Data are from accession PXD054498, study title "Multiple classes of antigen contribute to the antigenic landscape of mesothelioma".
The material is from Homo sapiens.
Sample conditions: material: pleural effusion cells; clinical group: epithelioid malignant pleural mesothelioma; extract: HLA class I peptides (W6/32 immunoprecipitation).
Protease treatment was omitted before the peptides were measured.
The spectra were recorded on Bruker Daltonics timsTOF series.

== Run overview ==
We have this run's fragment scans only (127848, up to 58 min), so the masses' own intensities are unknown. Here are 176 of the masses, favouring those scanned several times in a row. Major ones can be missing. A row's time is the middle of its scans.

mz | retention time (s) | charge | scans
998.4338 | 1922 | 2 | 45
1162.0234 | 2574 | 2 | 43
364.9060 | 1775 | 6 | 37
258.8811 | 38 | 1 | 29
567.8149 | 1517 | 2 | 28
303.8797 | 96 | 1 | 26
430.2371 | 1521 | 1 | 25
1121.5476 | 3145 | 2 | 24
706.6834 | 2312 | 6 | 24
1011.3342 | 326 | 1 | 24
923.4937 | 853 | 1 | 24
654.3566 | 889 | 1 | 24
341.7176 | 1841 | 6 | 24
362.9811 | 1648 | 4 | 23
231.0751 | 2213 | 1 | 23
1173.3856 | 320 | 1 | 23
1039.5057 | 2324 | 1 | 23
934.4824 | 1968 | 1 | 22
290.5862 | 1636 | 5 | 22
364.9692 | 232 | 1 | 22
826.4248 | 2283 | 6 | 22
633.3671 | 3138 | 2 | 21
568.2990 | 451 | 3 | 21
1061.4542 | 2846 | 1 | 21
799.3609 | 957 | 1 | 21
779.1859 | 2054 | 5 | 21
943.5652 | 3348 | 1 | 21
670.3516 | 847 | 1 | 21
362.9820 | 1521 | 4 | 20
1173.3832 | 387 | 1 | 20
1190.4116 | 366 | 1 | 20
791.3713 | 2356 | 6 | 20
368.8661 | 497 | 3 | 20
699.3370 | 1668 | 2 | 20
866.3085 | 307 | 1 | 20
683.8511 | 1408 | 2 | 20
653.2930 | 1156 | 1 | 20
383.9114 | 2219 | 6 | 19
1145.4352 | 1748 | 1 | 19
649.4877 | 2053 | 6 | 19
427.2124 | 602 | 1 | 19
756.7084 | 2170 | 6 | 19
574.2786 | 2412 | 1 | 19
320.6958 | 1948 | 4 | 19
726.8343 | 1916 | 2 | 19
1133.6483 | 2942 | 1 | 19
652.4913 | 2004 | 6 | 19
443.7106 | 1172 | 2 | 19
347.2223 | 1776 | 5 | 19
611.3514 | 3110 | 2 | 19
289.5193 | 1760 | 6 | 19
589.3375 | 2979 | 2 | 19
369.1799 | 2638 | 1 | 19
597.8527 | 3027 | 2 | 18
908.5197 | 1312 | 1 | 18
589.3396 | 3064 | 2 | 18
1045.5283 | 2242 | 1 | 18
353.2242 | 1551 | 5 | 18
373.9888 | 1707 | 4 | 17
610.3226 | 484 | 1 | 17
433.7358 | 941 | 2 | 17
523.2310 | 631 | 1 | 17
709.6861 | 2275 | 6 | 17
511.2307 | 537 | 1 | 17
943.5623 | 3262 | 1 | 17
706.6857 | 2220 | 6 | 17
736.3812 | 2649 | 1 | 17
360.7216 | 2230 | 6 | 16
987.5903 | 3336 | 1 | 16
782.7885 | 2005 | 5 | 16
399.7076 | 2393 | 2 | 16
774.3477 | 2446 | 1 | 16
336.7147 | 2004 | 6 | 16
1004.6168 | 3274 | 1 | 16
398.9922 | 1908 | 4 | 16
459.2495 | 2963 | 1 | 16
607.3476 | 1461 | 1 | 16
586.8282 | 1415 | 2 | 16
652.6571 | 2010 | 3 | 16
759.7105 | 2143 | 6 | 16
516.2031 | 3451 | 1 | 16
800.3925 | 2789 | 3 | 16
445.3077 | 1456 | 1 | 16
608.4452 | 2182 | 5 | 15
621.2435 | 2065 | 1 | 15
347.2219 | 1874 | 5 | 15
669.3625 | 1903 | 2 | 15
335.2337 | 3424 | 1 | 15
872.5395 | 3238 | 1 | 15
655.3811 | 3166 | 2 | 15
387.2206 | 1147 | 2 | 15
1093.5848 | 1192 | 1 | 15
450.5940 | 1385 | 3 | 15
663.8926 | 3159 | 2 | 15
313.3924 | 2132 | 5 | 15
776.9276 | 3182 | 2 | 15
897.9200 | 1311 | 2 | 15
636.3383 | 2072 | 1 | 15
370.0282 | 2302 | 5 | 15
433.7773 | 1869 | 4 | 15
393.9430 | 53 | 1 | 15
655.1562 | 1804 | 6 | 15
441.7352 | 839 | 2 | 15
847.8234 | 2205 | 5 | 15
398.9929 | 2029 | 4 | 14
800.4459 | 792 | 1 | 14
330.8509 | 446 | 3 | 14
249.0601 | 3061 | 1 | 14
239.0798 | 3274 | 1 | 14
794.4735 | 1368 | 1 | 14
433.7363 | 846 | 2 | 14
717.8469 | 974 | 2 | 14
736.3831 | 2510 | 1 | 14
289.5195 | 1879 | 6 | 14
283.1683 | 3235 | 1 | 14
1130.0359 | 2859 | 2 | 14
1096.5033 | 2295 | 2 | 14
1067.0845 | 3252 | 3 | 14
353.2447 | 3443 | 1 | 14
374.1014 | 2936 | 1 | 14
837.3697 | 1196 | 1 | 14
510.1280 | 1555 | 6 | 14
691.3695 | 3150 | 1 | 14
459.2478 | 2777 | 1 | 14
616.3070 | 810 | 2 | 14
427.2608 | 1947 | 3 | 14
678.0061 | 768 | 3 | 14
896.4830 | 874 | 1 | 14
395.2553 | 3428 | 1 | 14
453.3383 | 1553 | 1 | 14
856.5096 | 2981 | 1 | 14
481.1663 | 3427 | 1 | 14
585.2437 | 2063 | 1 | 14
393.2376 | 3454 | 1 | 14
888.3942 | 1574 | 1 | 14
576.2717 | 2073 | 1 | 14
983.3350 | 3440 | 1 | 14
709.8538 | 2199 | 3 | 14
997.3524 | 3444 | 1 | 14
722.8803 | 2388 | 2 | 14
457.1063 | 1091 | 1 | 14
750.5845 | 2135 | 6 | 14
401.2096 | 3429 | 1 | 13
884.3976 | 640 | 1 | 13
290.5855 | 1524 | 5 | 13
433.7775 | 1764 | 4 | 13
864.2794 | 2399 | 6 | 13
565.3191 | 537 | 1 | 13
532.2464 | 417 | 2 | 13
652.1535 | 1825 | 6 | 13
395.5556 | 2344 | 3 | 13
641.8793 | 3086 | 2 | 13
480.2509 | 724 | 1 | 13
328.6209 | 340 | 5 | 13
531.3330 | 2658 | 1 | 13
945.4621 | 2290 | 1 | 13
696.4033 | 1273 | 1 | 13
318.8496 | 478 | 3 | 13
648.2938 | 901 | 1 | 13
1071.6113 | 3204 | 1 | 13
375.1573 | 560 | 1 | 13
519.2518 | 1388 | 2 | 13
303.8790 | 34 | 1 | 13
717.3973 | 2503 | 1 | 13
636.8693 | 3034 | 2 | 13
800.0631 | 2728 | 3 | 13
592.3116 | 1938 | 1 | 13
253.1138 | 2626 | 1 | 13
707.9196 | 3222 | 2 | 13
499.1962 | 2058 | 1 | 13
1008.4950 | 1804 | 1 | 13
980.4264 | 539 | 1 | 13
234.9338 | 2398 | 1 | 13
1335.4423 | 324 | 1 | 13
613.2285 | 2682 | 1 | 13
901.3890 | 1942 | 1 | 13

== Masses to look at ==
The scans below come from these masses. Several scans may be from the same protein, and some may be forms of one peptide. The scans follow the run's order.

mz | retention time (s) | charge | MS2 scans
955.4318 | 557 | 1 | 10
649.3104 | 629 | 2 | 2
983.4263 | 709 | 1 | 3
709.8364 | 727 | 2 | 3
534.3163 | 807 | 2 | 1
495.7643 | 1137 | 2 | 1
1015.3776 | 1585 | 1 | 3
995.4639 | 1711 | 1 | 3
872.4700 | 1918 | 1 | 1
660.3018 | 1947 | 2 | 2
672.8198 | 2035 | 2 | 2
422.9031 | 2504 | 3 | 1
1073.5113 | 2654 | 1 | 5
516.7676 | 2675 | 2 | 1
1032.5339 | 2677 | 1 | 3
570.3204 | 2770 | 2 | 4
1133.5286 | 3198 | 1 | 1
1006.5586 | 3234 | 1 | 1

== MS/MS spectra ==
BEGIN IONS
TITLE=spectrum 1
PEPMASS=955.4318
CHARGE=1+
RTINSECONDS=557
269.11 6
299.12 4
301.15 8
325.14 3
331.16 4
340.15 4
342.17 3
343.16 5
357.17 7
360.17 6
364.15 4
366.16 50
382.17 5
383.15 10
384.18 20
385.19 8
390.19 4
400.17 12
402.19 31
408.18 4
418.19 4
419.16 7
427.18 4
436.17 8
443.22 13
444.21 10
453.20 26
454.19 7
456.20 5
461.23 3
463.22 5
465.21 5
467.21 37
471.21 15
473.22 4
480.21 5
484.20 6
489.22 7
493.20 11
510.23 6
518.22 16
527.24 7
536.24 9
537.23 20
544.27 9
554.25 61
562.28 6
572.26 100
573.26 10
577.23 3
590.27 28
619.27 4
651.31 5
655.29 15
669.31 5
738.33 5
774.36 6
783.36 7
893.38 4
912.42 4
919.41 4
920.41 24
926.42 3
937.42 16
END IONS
Suggested sequence: ATQTSTPSY, probability 99%
Protein: High affinity immunoglobulin gamma Fc receptor I (FCGR1A, P12314) (or a close relative)
What each peak is: 572.26 [b6-H2O], 554.25 [y5], 366.16 [y3], 467.21 [y4], 402.19 [b4], 590.27 [b6], 384.18 [b4-H2O], 937.42 [precursor-H2O], 655.29 [y6], 471.21 [b5-H2O], 573.26 [b6-H2O 13C], 536.24 [y5-H2O], 301.15 [b3], 385.19 [b4-H2O 13C], 783.36 [y7], 489.22 [b5], 269.11 [y2], 562.28 [a6], 774.36 [b8], 669.31 [b7-H2O], 331.16 [int TQT], 418.19 [int TQTS], 461.23 [a5]

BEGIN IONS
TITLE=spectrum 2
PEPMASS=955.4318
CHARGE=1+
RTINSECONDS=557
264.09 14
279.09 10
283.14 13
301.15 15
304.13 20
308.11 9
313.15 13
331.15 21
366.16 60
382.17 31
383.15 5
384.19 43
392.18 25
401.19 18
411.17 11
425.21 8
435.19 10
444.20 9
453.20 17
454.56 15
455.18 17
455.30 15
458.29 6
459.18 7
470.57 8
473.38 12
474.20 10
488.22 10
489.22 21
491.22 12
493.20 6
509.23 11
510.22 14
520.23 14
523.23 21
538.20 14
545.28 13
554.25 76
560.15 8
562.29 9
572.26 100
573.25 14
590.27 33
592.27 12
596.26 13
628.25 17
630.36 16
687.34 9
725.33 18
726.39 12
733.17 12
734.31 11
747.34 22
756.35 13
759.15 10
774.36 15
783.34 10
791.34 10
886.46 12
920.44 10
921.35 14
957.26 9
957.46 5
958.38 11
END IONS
Same precursor as scan 1 and at about the same time. Shared peaks include that scan's b3, b5, b6, b8, y3 and y5.
Suggested sequence: ATQTSTPSY, probability 99%
Protein: High affinity immunoglobulin gamma Fc receptor I (FCGR1A, P12314) (or a close relative)
What each peak is: 572.26 [b6-H2O], 554.25 [y5], 366.16 [y3], 384.19 [b4-H2O], 590.27 [b6], 331.15 [int TQT], 489.22 [b5], 774.36 [b8], 301.15 [b3], 573.25 [b6-NH3], 313.15 [int TQT-H2O], 756.35 [b8-H2O], 783.34 [y7], 562.29 [a6], 687.34 [b7]

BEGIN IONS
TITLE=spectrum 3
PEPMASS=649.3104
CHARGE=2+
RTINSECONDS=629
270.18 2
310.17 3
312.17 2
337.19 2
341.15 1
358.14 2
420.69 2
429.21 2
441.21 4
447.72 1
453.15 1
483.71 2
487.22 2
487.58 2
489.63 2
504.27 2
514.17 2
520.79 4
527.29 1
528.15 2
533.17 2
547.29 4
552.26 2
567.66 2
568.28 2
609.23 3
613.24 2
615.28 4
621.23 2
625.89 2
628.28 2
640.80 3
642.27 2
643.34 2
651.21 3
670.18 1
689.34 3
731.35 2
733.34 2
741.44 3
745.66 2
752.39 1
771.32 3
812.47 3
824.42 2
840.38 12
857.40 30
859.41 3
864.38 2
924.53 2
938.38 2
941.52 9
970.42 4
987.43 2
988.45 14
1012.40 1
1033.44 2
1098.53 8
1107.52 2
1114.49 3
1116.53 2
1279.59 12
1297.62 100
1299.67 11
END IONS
Suggested sequence: QEIRNTDMKY, probability 90%
Protein: Transcription elongation factor A protein 1 (TCEA1, P23193)
What each peak is: 1297.62 [precursor], 857.40 [b7], 988.45 [b8], 840.38 [b7-NH3], 1098.53 [b9-H2O], 970.42 [b8-H2O], 441.21 [y3], 310.17 [y2], 640.80 [precursor-NH3++], 771.32 [y6], 429.21 [b7++], 1116.53 [b9], 487.22 [int RNTD], 420.69 [b7-NH3++], 312.17 [b5-H2O++], 527.29 [b4]

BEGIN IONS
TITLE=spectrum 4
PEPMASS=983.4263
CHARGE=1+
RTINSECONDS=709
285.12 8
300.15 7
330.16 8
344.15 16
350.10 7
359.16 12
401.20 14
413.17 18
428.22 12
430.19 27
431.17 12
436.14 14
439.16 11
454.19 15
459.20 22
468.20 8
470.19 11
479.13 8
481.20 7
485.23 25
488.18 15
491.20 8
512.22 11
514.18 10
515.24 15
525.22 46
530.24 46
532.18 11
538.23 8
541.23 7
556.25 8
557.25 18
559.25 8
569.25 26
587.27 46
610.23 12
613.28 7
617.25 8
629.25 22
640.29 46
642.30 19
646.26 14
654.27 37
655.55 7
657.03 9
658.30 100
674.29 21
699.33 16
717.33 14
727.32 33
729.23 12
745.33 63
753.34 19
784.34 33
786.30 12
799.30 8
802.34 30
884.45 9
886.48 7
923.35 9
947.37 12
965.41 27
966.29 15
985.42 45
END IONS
Suggested sequence: TEVEAGASGY, probability 99%
Protein: Protein AHNAK2 (AHNAK2, Q8IVF2)
What each peak is: 658.30 [b7], 745.33 [b8], 525.22 [y6], 530.24 [b5], 587.27 [b6], 640.29 [b7-H2O], 654.27 [y7], 784.34 [b9-H2O], 727.32 [b8-H2O], 802.34 [b9], 965.41 [precursor-H2O], 569.25 [b6-H2O], 459.20 [b4], 753.34 [y8], 454.19 [y5], 717.33 [a8], 512.22 [b5-H2O], 330.16 [b3], 300.15 [int VEA]

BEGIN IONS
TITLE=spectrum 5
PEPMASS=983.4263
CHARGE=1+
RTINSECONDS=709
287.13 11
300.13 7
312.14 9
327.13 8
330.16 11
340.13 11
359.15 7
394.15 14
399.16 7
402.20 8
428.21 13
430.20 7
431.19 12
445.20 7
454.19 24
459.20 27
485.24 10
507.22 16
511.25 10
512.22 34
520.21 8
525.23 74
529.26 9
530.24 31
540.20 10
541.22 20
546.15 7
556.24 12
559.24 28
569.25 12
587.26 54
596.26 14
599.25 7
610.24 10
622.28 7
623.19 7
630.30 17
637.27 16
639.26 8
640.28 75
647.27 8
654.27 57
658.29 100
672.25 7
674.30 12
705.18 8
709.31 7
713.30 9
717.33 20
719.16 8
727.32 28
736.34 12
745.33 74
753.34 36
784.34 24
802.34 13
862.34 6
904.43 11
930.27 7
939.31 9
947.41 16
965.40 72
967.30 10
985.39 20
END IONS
Same precursor as scan 4 and at about the same time. Shared peaks include that scan's b6, b7, b8, b9, y5, y6, y7 and y8.
Suggested sequence: TEVEAGASGY, probability 99%
Protein: Protein AHNAK2 (AHNAK2, Q8IVF2)
What each peak is: 658.29 [b7], 640.28 [b7-H2O], 745.33 [b8], 525.23 [y6], 965.40 [precursor-H2O], 654.27 [y7], 587.26 [b6], 753.34 [y8], 512.22 [b5-H2O], 530.24 [b5], 727.32 [b8-H2O], 459.20 [b4], 784.34 [b9-H2O], 454.19 [y5], 717.33 [a8], 630.30 [a7], 507.22 [y6-H2O], 802.34 [b9], 569.25 [b6-H2O], 330.16 [b3], 287.13 [int AGAS]

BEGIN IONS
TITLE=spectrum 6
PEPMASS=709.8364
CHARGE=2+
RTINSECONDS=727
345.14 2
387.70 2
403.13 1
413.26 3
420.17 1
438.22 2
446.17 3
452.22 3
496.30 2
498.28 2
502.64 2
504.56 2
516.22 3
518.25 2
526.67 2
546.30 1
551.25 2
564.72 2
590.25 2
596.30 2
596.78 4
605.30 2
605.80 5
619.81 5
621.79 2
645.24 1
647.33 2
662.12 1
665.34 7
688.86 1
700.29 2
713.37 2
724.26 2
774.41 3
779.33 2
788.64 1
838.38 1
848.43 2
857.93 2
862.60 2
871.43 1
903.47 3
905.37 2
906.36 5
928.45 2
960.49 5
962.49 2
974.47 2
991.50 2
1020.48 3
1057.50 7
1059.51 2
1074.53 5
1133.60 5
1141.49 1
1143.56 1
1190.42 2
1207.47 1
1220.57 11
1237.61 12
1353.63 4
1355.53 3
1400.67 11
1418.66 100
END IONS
Suggested sequence: RQKTPYEGNYY, probability 99%
Protein: Zinc finger protein 484 (ZNF484, Q5JVG2)
What each peak is: 1418.66 [precursor], 1237.61 [b10], 1220.57 [b10-NH3], 1057.50 [b9-NH3], 1074.53 [b9], 960.49 [b8], 516.22 [y4], 452.22 [b7++], 413.26 [b3], 903.47 [b7], 774.41 [b6], 905.37 [y7], 387.70 [b6++], 496.30 [b4-H2O], 345.14 [y2], 645.24 [y5]

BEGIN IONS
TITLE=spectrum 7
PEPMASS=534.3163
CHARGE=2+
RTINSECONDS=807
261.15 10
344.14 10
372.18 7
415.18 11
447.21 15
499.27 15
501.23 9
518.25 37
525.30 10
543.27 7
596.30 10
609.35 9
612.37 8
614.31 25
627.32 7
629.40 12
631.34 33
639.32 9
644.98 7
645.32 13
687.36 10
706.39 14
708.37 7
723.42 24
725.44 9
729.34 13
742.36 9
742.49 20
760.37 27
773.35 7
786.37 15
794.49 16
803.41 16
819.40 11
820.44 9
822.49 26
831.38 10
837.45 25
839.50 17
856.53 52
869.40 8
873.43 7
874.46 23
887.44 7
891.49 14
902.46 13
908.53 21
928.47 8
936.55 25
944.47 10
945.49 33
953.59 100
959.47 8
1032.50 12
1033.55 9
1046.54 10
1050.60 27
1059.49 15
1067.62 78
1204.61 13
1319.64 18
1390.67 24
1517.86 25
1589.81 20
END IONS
Suggested sequence: NPNLRKNVL, probability 99%
Protein: Transcription elongation factor A protein 1 (TCEA1, P23193)
What each peak is: 953.59 [y8], 1067.62 [precursor], 856.53 [y7], 837.45 [b7], 723.42 [b6], 742.49 [y6], 839.50 [y7-NH3], 706.39 [b6-NH3], 629.40 [y5], 525.30 [precursor-H2O++], 820.44 [b7-NH3], 612.37 [y5-NH3]

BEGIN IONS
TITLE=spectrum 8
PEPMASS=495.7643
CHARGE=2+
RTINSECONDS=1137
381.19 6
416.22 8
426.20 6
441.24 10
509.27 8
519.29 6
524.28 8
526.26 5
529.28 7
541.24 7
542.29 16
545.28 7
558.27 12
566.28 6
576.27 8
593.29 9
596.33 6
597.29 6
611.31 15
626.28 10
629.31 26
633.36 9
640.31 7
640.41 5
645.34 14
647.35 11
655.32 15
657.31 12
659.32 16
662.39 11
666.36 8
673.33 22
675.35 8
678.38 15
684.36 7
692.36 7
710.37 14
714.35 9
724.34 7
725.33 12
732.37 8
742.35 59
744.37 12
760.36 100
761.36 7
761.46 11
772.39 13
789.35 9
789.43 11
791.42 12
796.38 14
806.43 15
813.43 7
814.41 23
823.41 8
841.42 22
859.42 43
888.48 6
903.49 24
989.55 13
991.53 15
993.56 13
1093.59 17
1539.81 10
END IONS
Suggested sequence: SPQKTMSVL, probability 99%
Protein: TP53-binding protein 1 (TP53BP1, Q12888)
What each peak is: 760.36 [b7], 742.35 [b7-H2O], 859.42 [b8], 903.49 [y8], 673.33 [b6], 841.42 [b8-H2O], 542.29 [b5], 806.43 [y7], 655.32 [b6-H2O], 678.38 [y6], 645.34 [a6], 441.24 [b4], 524.28 [b5-H2O], 732.37 [a7], 761.36 [b7 13C]

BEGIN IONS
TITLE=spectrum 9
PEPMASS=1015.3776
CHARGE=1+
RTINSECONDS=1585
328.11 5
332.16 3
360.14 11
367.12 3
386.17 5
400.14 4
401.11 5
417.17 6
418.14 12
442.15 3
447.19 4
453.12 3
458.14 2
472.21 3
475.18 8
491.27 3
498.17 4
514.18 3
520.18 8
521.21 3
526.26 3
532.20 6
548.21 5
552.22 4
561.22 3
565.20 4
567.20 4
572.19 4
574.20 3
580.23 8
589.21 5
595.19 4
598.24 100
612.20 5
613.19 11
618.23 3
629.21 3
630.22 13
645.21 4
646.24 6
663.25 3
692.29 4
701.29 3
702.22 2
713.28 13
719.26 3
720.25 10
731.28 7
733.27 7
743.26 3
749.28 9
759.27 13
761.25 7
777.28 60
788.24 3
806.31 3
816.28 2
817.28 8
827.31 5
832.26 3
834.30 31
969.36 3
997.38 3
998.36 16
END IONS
Suggested sequence: GMNDPDFGY, probability 99%
Protein: Sodium/potassium-transporting ATPase subunit beta-3 (ATP1B3, P54709)
What each peak is: 598.24 [y5], 777.28 [b7], 834.30 [b8], 759.27 [b7-H2O], 713.28 [y6], 630.22 [b6], 613.19 [b6-NH3], 749.28 [a7], 475.18 [int DPDF], 580.23 [y5-H2O], 817.28 [b8-NH3], 417.17 [int PDFG], 386.17 [y3], 328.11 [int DPD], 827.31 [y7], 612.20 [b6-H2O], 498.17 [b5-NH3], 442.15 [int NDPD], 806.31 [a8], 816.28 [b8-H2O]

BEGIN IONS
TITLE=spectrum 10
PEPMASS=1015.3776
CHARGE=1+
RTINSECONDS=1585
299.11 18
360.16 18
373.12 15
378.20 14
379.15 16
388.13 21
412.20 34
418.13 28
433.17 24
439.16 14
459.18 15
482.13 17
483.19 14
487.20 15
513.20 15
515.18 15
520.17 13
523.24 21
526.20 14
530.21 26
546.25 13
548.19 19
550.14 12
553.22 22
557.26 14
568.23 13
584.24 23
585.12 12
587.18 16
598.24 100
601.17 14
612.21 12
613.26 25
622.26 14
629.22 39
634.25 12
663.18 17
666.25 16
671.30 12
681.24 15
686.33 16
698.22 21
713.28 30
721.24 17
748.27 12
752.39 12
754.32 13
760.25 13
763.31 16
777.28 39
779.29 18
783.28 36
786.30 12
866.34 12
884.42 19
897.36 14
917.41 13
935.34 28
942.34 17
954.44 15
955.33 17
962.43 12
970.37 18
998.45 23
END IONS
The same precursor as scan 9 and at about the same time. Shared peaks include that scan's b7, y5 and y6.
Suggested sequence: GMNDPDFGY, probability 99%
Protein: Sodium/potassium-transporting ATPase subunit beta-3 (ATP1B3, P54709)
What each peak is: 598.24 [y5], 777.28 [b7], 713.28 [y6], 418.13 [b4], 515.18 [b5], 487.20 [a5], 483.19 [y4-H2O], 760.25 [b7-NH3], 612.21 [b6-H2O]

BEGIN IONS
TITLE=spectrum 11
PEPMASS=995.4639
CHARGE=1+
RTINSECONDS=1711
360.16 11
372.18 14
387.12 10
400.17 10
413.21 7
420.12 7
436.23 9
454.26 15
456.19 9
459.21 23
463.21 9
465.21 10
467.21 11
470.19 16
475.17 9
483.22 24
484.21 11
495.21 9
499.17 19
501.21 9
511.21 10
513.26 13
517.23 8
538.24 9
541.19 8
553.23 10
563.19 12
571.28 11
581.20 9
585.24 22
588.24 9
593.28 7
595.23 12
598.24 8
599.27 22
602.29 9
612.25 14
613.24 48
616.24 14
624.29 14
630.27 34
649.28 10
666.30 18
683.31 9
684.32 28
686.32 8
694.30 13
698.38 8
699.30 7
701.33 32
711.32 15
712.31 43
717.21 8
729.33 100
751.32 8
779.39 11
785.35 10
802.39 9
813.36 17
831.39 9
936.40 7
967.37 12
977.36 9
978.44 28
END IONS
Suggested sequence: SEIEGNVTF, probability 99%
Protein: Protein AHNAK2 (AHNAK2, Q8IVF2)
What each peak is: 729.33 [b7], 613.24 [b6-NH3], 712.31 [b7-NH3], 630.27 [b6], 978.44 [precursor-NH3], 459.21 [b4], 666.30 [y6], 813.36 [b8-NH3], 711.32 [b7-H2O], 372.18 [int GNVT], 612.25 [b6-H2O], 779.39 [y7], 649.28 [y6-NH3], 400.17 [int EGNV], 463.21 [y4-NH3]

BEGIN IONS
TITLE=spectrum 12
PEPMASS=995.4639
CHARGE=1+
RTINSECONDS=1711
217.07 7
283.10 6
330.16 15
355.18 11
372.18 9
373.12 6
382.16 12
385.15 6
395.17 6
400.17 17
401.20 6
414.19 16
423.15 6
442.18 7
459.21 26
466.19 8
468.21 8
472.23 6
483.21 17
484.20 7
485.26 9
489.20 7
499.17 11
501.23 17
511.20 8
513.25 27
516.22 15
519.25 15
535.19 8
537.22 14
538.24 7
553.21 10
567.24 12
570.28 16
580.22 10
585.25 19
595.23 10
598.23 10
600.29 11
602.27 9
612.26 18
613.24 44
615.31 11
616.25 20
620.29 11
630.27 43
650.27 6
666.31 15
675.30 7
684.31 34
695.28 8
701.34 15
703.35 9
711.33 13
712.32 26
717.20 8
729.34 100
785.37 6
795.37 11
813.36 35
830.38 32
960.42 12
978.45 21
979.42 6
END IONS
The same precursor as scan 11 and at about the same time. The peaks in common include that scan's b4, b6, b7 and y6.
Suggested sequence: SEIEGNVTF, probability 99%
Protein: Protein AHNAK2 (AHNAK2, Q8IVF2)
What each peak is: 729.34 [b7], 613.24 [b6-NH3], 630.27 [b6], 813.36 [b8-NH3], 830.38 [b8], 712.32 [b7-NH3], 459.21 [b4], 978.45 [precursor-NH3], 612.26 [b6-H2O], 400.17 [int EGNV], 414.19 [int IEGN], 701.34 [a7], 330.16 [b3], 516.22 [b5], 666.31 [y6], 519.25 [y5-H2O], 711.33 [b7-H2O], 602.27 [a6], 372.18 [int GNVT], 217.07 [b2]

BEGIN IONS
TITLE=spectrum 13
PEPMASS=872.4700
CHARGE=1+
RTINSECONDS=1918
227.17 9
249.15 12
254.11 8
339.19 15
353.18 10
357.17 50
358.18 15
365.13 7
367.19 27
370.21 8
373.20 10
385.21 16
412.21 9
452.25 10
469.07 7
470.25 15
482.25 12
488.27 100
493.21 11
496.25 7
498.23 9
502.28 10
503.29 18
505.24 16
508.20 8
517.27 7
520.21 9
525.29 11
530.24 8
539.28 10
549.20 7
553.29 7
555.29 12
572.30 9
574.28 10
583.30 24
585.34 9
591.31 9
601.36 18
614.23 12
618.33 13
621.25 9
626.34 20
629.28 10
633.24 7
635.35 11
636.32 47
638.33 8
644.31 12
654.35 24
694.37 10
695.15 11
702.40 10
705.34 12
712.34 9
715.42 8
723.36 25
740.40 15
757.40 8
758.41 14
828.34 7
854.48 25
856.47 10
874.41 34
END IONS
Suggested sequence: SPSLPTASL, probability 98%
Protein: ETS domain-containing protein Elk-4 (ELK4, P28324)
What each peak is: 488.27 [y5], 636.32 [b7-H2O], 367.19 [b4-H2O], 854.48 [precursor-H2O], 723.36 [b8-H2O], 583.30 [b6], 654.35 [b7], 601.36 [y6], 385.21 [b4], 470.25 [y5-H2O], 482.25 [b5], 373.20 [y4-H2O]

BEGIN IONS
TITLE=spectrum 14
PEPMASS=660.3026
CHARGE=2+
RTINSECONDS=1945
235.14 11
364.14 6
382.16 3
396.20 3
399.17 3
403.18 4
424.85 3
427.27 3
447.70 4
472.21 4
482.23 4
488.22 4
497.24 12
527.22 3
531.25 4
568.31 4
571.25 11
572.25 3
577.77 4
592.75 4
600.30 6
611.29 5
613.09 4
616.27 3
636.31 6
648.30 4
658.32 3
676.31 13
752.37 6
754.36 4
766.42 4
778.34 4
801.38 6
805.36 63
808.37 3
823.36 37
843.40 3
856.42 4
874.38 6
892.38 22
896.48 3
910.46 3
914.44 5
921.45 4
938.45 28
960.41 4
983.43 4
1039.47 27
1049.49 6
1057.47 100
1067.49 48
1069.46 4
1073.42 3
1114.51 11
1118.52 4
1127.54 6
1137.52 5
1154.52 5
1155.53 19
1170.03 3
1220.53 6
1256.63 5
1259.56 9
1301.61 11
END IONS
Suggested sequence: VYPHPGTWESF, probability 99%
Protein: Sulfotransferase 1A2 (SULT1A2, P50226)
What each peak is: 1057.47 [y9], 805.36 [y7-H2O], 1067.49 [b9], 823.36 [y7], 938.45 [b8], 1039.47 [y9-H2O], 676.31 [int PHPGTW], 497.24 [b4], 571.25 [int PGTWE], 1220.53 [y10], 1049.49 [b9-H2O], 364.14 [y3-H2O], 752.37 [b7], 1154.52 [b10], 577.77 [b10++], 960.41 [y8], 572.25 [int PGTWE 13C], 382.16 [y3], 910.46 [a8]

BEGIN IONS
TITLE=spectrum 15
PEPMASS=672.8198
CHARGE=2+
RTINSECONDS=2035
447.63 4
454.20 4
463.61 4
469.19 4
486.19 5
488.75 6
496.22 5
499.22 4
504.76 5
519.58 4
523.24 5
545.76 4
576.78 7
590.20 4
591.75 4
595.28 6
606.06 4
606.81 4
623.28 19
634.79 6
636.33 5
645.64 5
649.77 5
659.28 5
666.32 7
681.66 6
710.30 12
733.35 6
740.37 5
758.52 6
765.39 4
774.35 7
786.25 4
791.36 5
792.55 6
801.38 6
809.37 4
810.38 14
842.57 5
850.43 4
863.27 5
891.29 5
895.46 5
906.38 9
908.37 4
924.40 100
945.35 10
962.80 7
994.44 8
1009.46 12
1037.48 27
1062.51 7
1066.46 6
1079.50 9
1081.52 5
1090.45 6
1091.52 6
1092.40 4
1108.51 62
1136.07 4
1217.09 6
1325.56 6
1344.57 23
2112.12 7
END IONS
Suggested sequence: EEHVQSVDIAAF, probability 99%
Protein: Elongation factor 1-delta (EEF1D, P29692)
What each peak is: 924.40 [b8], 1108.51 [b10], 1037.48 [b9], 623.28 [b5], 710.30 [b6], 906.38 [b8-H2O], 595.28 [a5], 791.36 [b7-H2O], 850.43 [y8], 454.20 [b8-NH3++], 809.37 [b7], 545.76 [b10-H2O++]

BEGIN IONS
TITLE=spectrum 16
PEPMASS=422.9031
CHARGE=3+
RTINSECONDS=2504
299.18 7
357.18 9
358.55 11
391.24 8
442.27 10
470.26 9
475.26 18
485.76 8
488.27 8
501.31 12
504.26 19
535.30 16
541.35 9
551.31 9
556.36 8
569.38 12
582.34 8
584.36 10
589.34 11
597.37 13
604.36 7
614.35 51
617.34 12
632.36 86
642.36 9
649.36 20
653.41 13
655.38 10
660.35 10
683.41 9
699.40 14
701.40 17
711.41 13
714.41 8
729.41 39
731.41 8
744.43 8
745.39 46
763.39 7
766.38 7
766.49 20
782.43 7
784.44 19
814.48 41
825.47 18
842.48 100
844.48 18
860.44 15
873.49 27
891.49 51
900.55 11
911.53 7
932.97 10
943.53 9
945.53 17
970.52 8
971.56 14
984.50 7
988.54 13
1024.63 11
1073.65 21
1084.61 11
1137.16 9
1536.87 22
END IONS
Suggested sequence: KMPKFKMPLF, probability 99%
Protein: Protein AHNAK2 (AHNAK2, Q8IVF2)
What each peak is: 632.36 [b5], 891.49 [b7], 614.35 [b5-H2O], 729.41 [int PKFKMP], 873.49 [b7-H2O], 504.26 [int MPKF], 535.30 [int KFKM], 988.54 [b8], 501.31 [int PKFK], 1084.61 [b9-NH3], 551.31 [b9++], 970.52 [b8-H2O], 604.36 [a5], 782.43 [y6]

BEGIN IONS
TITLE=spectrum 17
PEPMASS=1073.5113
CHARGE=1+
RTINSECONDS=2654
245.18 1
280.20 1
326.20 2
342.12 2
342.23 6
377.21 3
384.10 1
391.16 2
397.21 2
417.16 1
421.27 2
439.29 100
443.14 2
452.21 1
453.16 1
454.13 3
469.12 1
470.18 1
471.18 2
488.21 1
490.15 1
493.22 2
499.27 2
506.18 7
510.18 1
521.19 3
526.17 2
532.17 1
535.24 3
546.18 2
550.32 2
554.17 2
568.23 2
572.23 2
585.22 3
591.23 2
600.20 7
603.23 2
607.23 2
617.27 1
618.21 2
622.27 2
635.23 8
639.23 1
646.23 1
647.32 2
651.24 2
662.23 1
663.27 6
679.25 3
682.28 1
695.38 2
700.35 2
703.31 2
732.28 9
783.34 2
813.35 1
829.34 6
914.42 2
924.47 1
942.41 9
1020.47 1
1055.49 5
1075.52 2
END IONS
Suggested sequence: NFEDEPPLL, probability 99%
Protein: Protein YIPF5 (YIPF5, Q969M3)
What each peak is: 439.29 [y4], 942.41 [b8], 732.28 [b6], 635.23 [b5], 506.18 [b4], 342.23 [y3], 829.34 [b7], 1055.49 [precursor-H2O], 521.19 [int FEDE], 914.42 [a8], 342.12 [int DEP], 607.23 [a5], 391.16 [b3], 618.21 [b5-NH3], 550.32 [y5-H2O], 245.18 [y2]

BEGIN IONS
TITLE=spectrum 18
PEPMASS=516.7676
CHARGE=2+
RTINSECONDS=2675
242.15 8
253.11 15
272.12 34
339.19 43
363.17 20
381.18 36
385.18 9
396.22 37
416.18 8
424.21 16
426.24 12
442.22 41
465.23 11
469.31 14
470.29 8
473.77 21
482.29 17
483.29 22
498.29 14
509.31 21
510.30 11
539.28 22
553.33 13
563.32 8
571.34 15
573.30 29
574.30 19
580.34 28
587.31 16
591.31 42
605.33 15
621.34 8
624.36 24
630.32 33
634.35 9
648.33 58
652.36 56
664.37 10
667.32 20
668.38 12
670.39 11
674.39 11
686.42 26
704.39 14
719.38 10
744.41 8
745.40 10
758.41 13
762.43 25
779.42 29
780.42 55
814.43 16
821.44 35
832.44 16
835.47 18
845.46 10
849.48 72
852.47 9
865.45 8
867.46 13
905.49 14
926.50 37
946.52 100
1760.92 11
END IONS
Suggested sequence: AEALGPLQSF, probability 99%
Protein: Sulfotransferase 1A2 (SULT1A2, P50226) (or a close relative)
What each peak is: 849.48 [b9-H2O], 648.33 [y6], 652.36 [b7], 780.42 [b8], 591.31 [y5], 442.22 [b5], 396.22 [int GPLQ], 381.18 [y3], 272.12 [b3], 630.32 [y6-H2O], 573.30 [y5-H2O], 762.43 [b8-H2O], 624.36 [a7], 539.28 [b6], 363.17 [y3-H2O], 574.30 [y5-NH3], 424.21 [b5-H2O], 832.44 [y8], 814.43 [y8-H2O], 253.11 [y2], 867.46 [b9], 634.35 [b7-H2O], 242.15 [int LQ], 744.41 [y7-NH3]

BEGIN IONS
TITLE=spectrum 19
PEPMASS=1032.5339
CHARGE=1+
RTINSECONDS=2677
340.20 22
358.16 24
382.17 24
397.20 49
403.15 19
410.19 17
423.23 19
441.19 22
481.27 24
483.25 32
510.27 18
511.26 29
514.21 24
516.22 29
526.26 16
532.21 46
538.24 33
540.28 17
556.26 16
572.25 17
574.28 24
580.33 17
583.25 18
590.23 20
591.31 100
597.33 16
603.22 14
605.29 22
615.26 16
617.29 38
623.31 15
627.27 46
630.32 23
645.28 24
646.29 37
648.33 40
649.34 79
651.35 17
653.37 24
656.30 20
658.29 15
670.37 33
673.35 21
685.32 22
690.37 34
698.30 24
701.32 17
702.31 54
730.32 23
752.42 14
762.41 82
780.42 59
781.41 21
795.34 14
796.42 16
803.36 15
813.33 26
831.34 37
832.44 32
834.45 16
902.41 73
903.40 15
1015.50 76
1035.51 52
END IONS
The same neutral mass as scan 18, at another charge and at about the same time. Shared peaks include scan 18's b8, y5, y6 and y8.
Suggested sequence: AEALGPLQSF, probability 90%
Protein: Sulfotransferase 1A2 (SULT1A2, P50226) (or a close relative)
What each peak is: 591.31 [y5], 762.41 [b8-H2O], 1015.50 [precursor-NH3], 780.42 [b8], 648.33 [y6], 832.44 [y8], 574.28 [y5-NH3], 630.32 [y6-H2O], 752.42 [a8]

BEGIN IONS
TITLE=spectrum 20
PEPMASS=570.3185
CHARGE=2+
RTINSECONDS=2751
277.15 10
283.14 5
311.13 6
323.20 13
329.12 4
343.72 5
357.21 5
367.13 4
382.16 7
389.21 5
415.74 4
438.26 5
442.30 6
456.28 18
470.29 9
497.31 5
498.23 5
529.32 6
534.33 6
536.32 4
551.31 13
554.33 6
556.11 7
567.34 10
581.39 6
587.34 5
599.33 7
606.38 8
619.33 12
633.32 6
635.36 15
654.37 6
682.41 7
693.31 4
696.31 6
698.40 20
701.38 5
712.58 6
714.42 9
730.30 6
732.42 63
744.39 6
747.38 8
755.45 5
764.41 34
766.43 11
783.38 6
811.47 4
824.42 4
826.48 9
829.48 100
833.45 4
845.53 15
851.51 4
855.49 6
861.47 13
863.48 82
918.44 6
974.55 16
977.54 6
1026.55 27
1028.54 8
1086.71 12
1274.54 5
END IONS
Suggested sequence: LYVEKVLEF, probability 99%
Protein: Periodic tryptophan protein 2 homolog (PWP2, Q15269)
What each peak is: 863.48 [y7], 732.42 [b6], 764.41 [y6], 1026.55 [y8], 456.28 [int VEKV], 974.55 [b8], 845.53 [b7], 635.36 [y5], 277.15 [b2], 714.42 [b6-H2O], 470.29 [int EKVL], 747.38 [y6-NH3], 357.21 [int VEK]

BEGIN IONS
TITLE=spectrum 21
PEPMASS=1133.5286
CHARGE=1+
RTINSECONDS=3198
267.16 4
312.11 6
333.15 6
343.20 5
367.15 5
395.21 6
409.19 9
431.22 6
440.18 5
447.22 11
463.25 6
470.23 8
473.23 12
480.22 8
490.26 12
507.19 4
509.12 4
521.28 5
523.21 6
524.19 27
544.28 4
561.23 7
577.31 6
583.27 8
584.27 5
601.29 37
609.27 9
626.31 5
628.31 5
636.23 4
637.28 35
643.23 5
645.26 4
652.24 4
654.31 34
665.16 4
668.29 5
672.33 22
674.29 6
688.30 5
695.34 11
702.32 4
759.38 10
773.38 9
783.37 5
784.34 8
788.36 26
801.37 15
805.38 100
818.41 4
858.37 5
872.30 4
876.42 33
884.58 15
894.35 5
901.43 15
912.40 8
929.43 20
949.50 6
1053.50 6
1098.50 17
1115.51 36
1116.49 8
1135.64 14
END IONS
Suggested sequence: QEAPDLFQW, probability 99%
Protein: Protein disulfide isomerase CRELD1 (CRELD1, Q96HD1)
What each peak is: 805.38 [y6], 601.29 [int PDLFQ], 1115.51 [precursor-H2O], 637.28 [b6-NH3], 654.31 [b6], 876.42 [y7], 524.19 [b5-NH3], 788.36 [y6-NH3], 929.43 [b8], 801.37 [b7], 901.43 [a8], 473.23 [int PDLF], 773.38 [a7], 1116.49 [precursor-NH3], 912.40 [b8-NH3], 784.34 [b7-NH3], 480.22 [y3], 333.15 [y2], 523.21 [b5-H2O], 783.37 [b7-H2O], 626.31 [a6]

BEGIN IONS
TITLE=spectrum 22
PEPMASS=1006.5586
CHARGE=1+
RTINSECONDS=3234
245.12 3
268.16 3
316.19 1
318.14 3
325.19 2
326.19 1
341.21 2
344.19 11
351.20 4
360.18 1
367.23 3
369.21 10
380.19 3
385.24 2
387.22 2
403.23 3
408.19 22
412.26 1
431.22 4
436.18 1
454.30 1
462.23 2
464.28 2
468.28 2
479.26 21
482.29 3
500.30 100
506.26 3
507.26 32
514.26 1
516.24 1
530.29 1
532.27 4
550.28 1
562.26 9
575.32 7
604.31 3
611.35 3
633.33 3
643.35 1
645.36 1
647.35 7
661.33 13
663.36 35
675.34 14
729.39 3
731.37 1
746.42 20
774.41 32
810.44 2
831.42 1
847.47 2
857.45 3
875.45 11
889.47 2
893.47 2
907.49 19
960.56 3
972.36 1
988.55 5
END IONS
Suggested sequence: VPFYPGITL, probability 99%
Protein: Macrophage-expressed gene 1 protein (MPEG1, Q2M385)
What each peak is: 500.30 [y5], 663.36 [y6], 774.41 [b7], 507.26 [b4], 408.19 [int PFY], 479.26 [a4], 746.42 [a7], 907.49 [y8], 675.34 [int PFYPGI], 661.33 [b6], 875.45 [b8], 344.19 [b3], 369.21 [int PGIT], 562.26 [int PFYPG], 988.55 [precursor-H2O], 431.22 [int YPGI], 268.16 [int PGI], 482.29 [y5-H2O], 604.31 [b5], 857.45 [b8-H2O], 245.12 [int PF], 633.33 [a6], 318.14 [int YPG], 847.47 [a8], 385.24 [y4-H2O], 810.44 [y7], 889.47 [y8-H2O], 645.36 [y6-H2O]

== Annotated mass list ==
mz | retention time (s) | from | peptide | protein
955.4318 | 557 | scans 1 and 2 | ATQTSTPSY | FCGR1A (or a close relative)
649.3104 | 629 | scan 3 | QEIRNTDMKY | TCEA1
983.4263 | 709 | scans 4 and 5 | TEVEAGASGY | AHNAK2
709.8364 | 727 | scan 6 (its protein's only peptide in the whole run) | RQKTPYEGNYY | ZNF484 (rests on one peptide)
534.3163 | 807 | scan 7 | NPNLRKNVL | TCEA1
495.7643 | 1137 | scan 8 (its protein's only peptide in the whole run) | SPQKTMSVL | TP53BP1 (rests on one peptide)
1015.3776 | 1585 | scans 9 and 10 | GMNDPDFGY | ATP1B3
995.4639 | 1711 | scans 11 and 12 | SEIEGNVTF | AHNAK2
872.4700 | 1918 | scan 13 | SPSLPTASL | ELK4
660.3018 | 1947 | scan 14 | VYPHPGTWESF | SULT1A2
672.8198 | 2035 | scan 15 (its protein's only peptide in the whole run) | EEHVQSVDIAAF | EEF1D (rests on one peptide)
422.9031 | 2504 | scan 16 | KMPKFKMPLF | AHNAK2
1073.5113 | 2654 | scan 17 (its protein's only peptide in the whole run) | NFEDEPPLL | YIPF5 (rests on one peptide)
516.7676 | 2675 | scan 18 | AEALGPLQSF | SULT1A2 (or a close relative)
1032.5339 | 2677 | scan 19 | AEALGPLQSF | SULT1A2 (or a close relative)
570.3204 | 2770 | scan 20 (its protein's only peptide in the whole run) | LYVEKVLEF | PWP2 (rests on one peptide)
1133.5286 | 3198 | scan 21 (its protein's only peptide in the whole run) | QEAPDLFQW | CRELD1 (rests on one peptide)
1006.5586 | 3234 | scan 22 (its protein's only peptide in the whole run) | VPFYPGITL | MPEG1 (rests on one peptide)

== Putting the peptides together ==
- Scans 3 and 7: 2 peptides of Transcription elongation factor A protein 1 (TCEA1, P23193). These scans cover residues 178-187 and 203-211 of its 301 residues.
- Scans 4, 5, 11, 12 and 16: 3 peptides of Protein AHNAK2 (AHNAK2, Q8IVF2). These scans cover residues 117-126, 676-685 and 4650-4658 of its 5795 residues.
- Scans 14, 18 and 19: 2 peptides of Sulfotransferase 1A2 (SULT1A2, P50226). These scans cover residues 25-34 and 148-158 of its 295 residues. 1 of the peptides could also come from a close relative.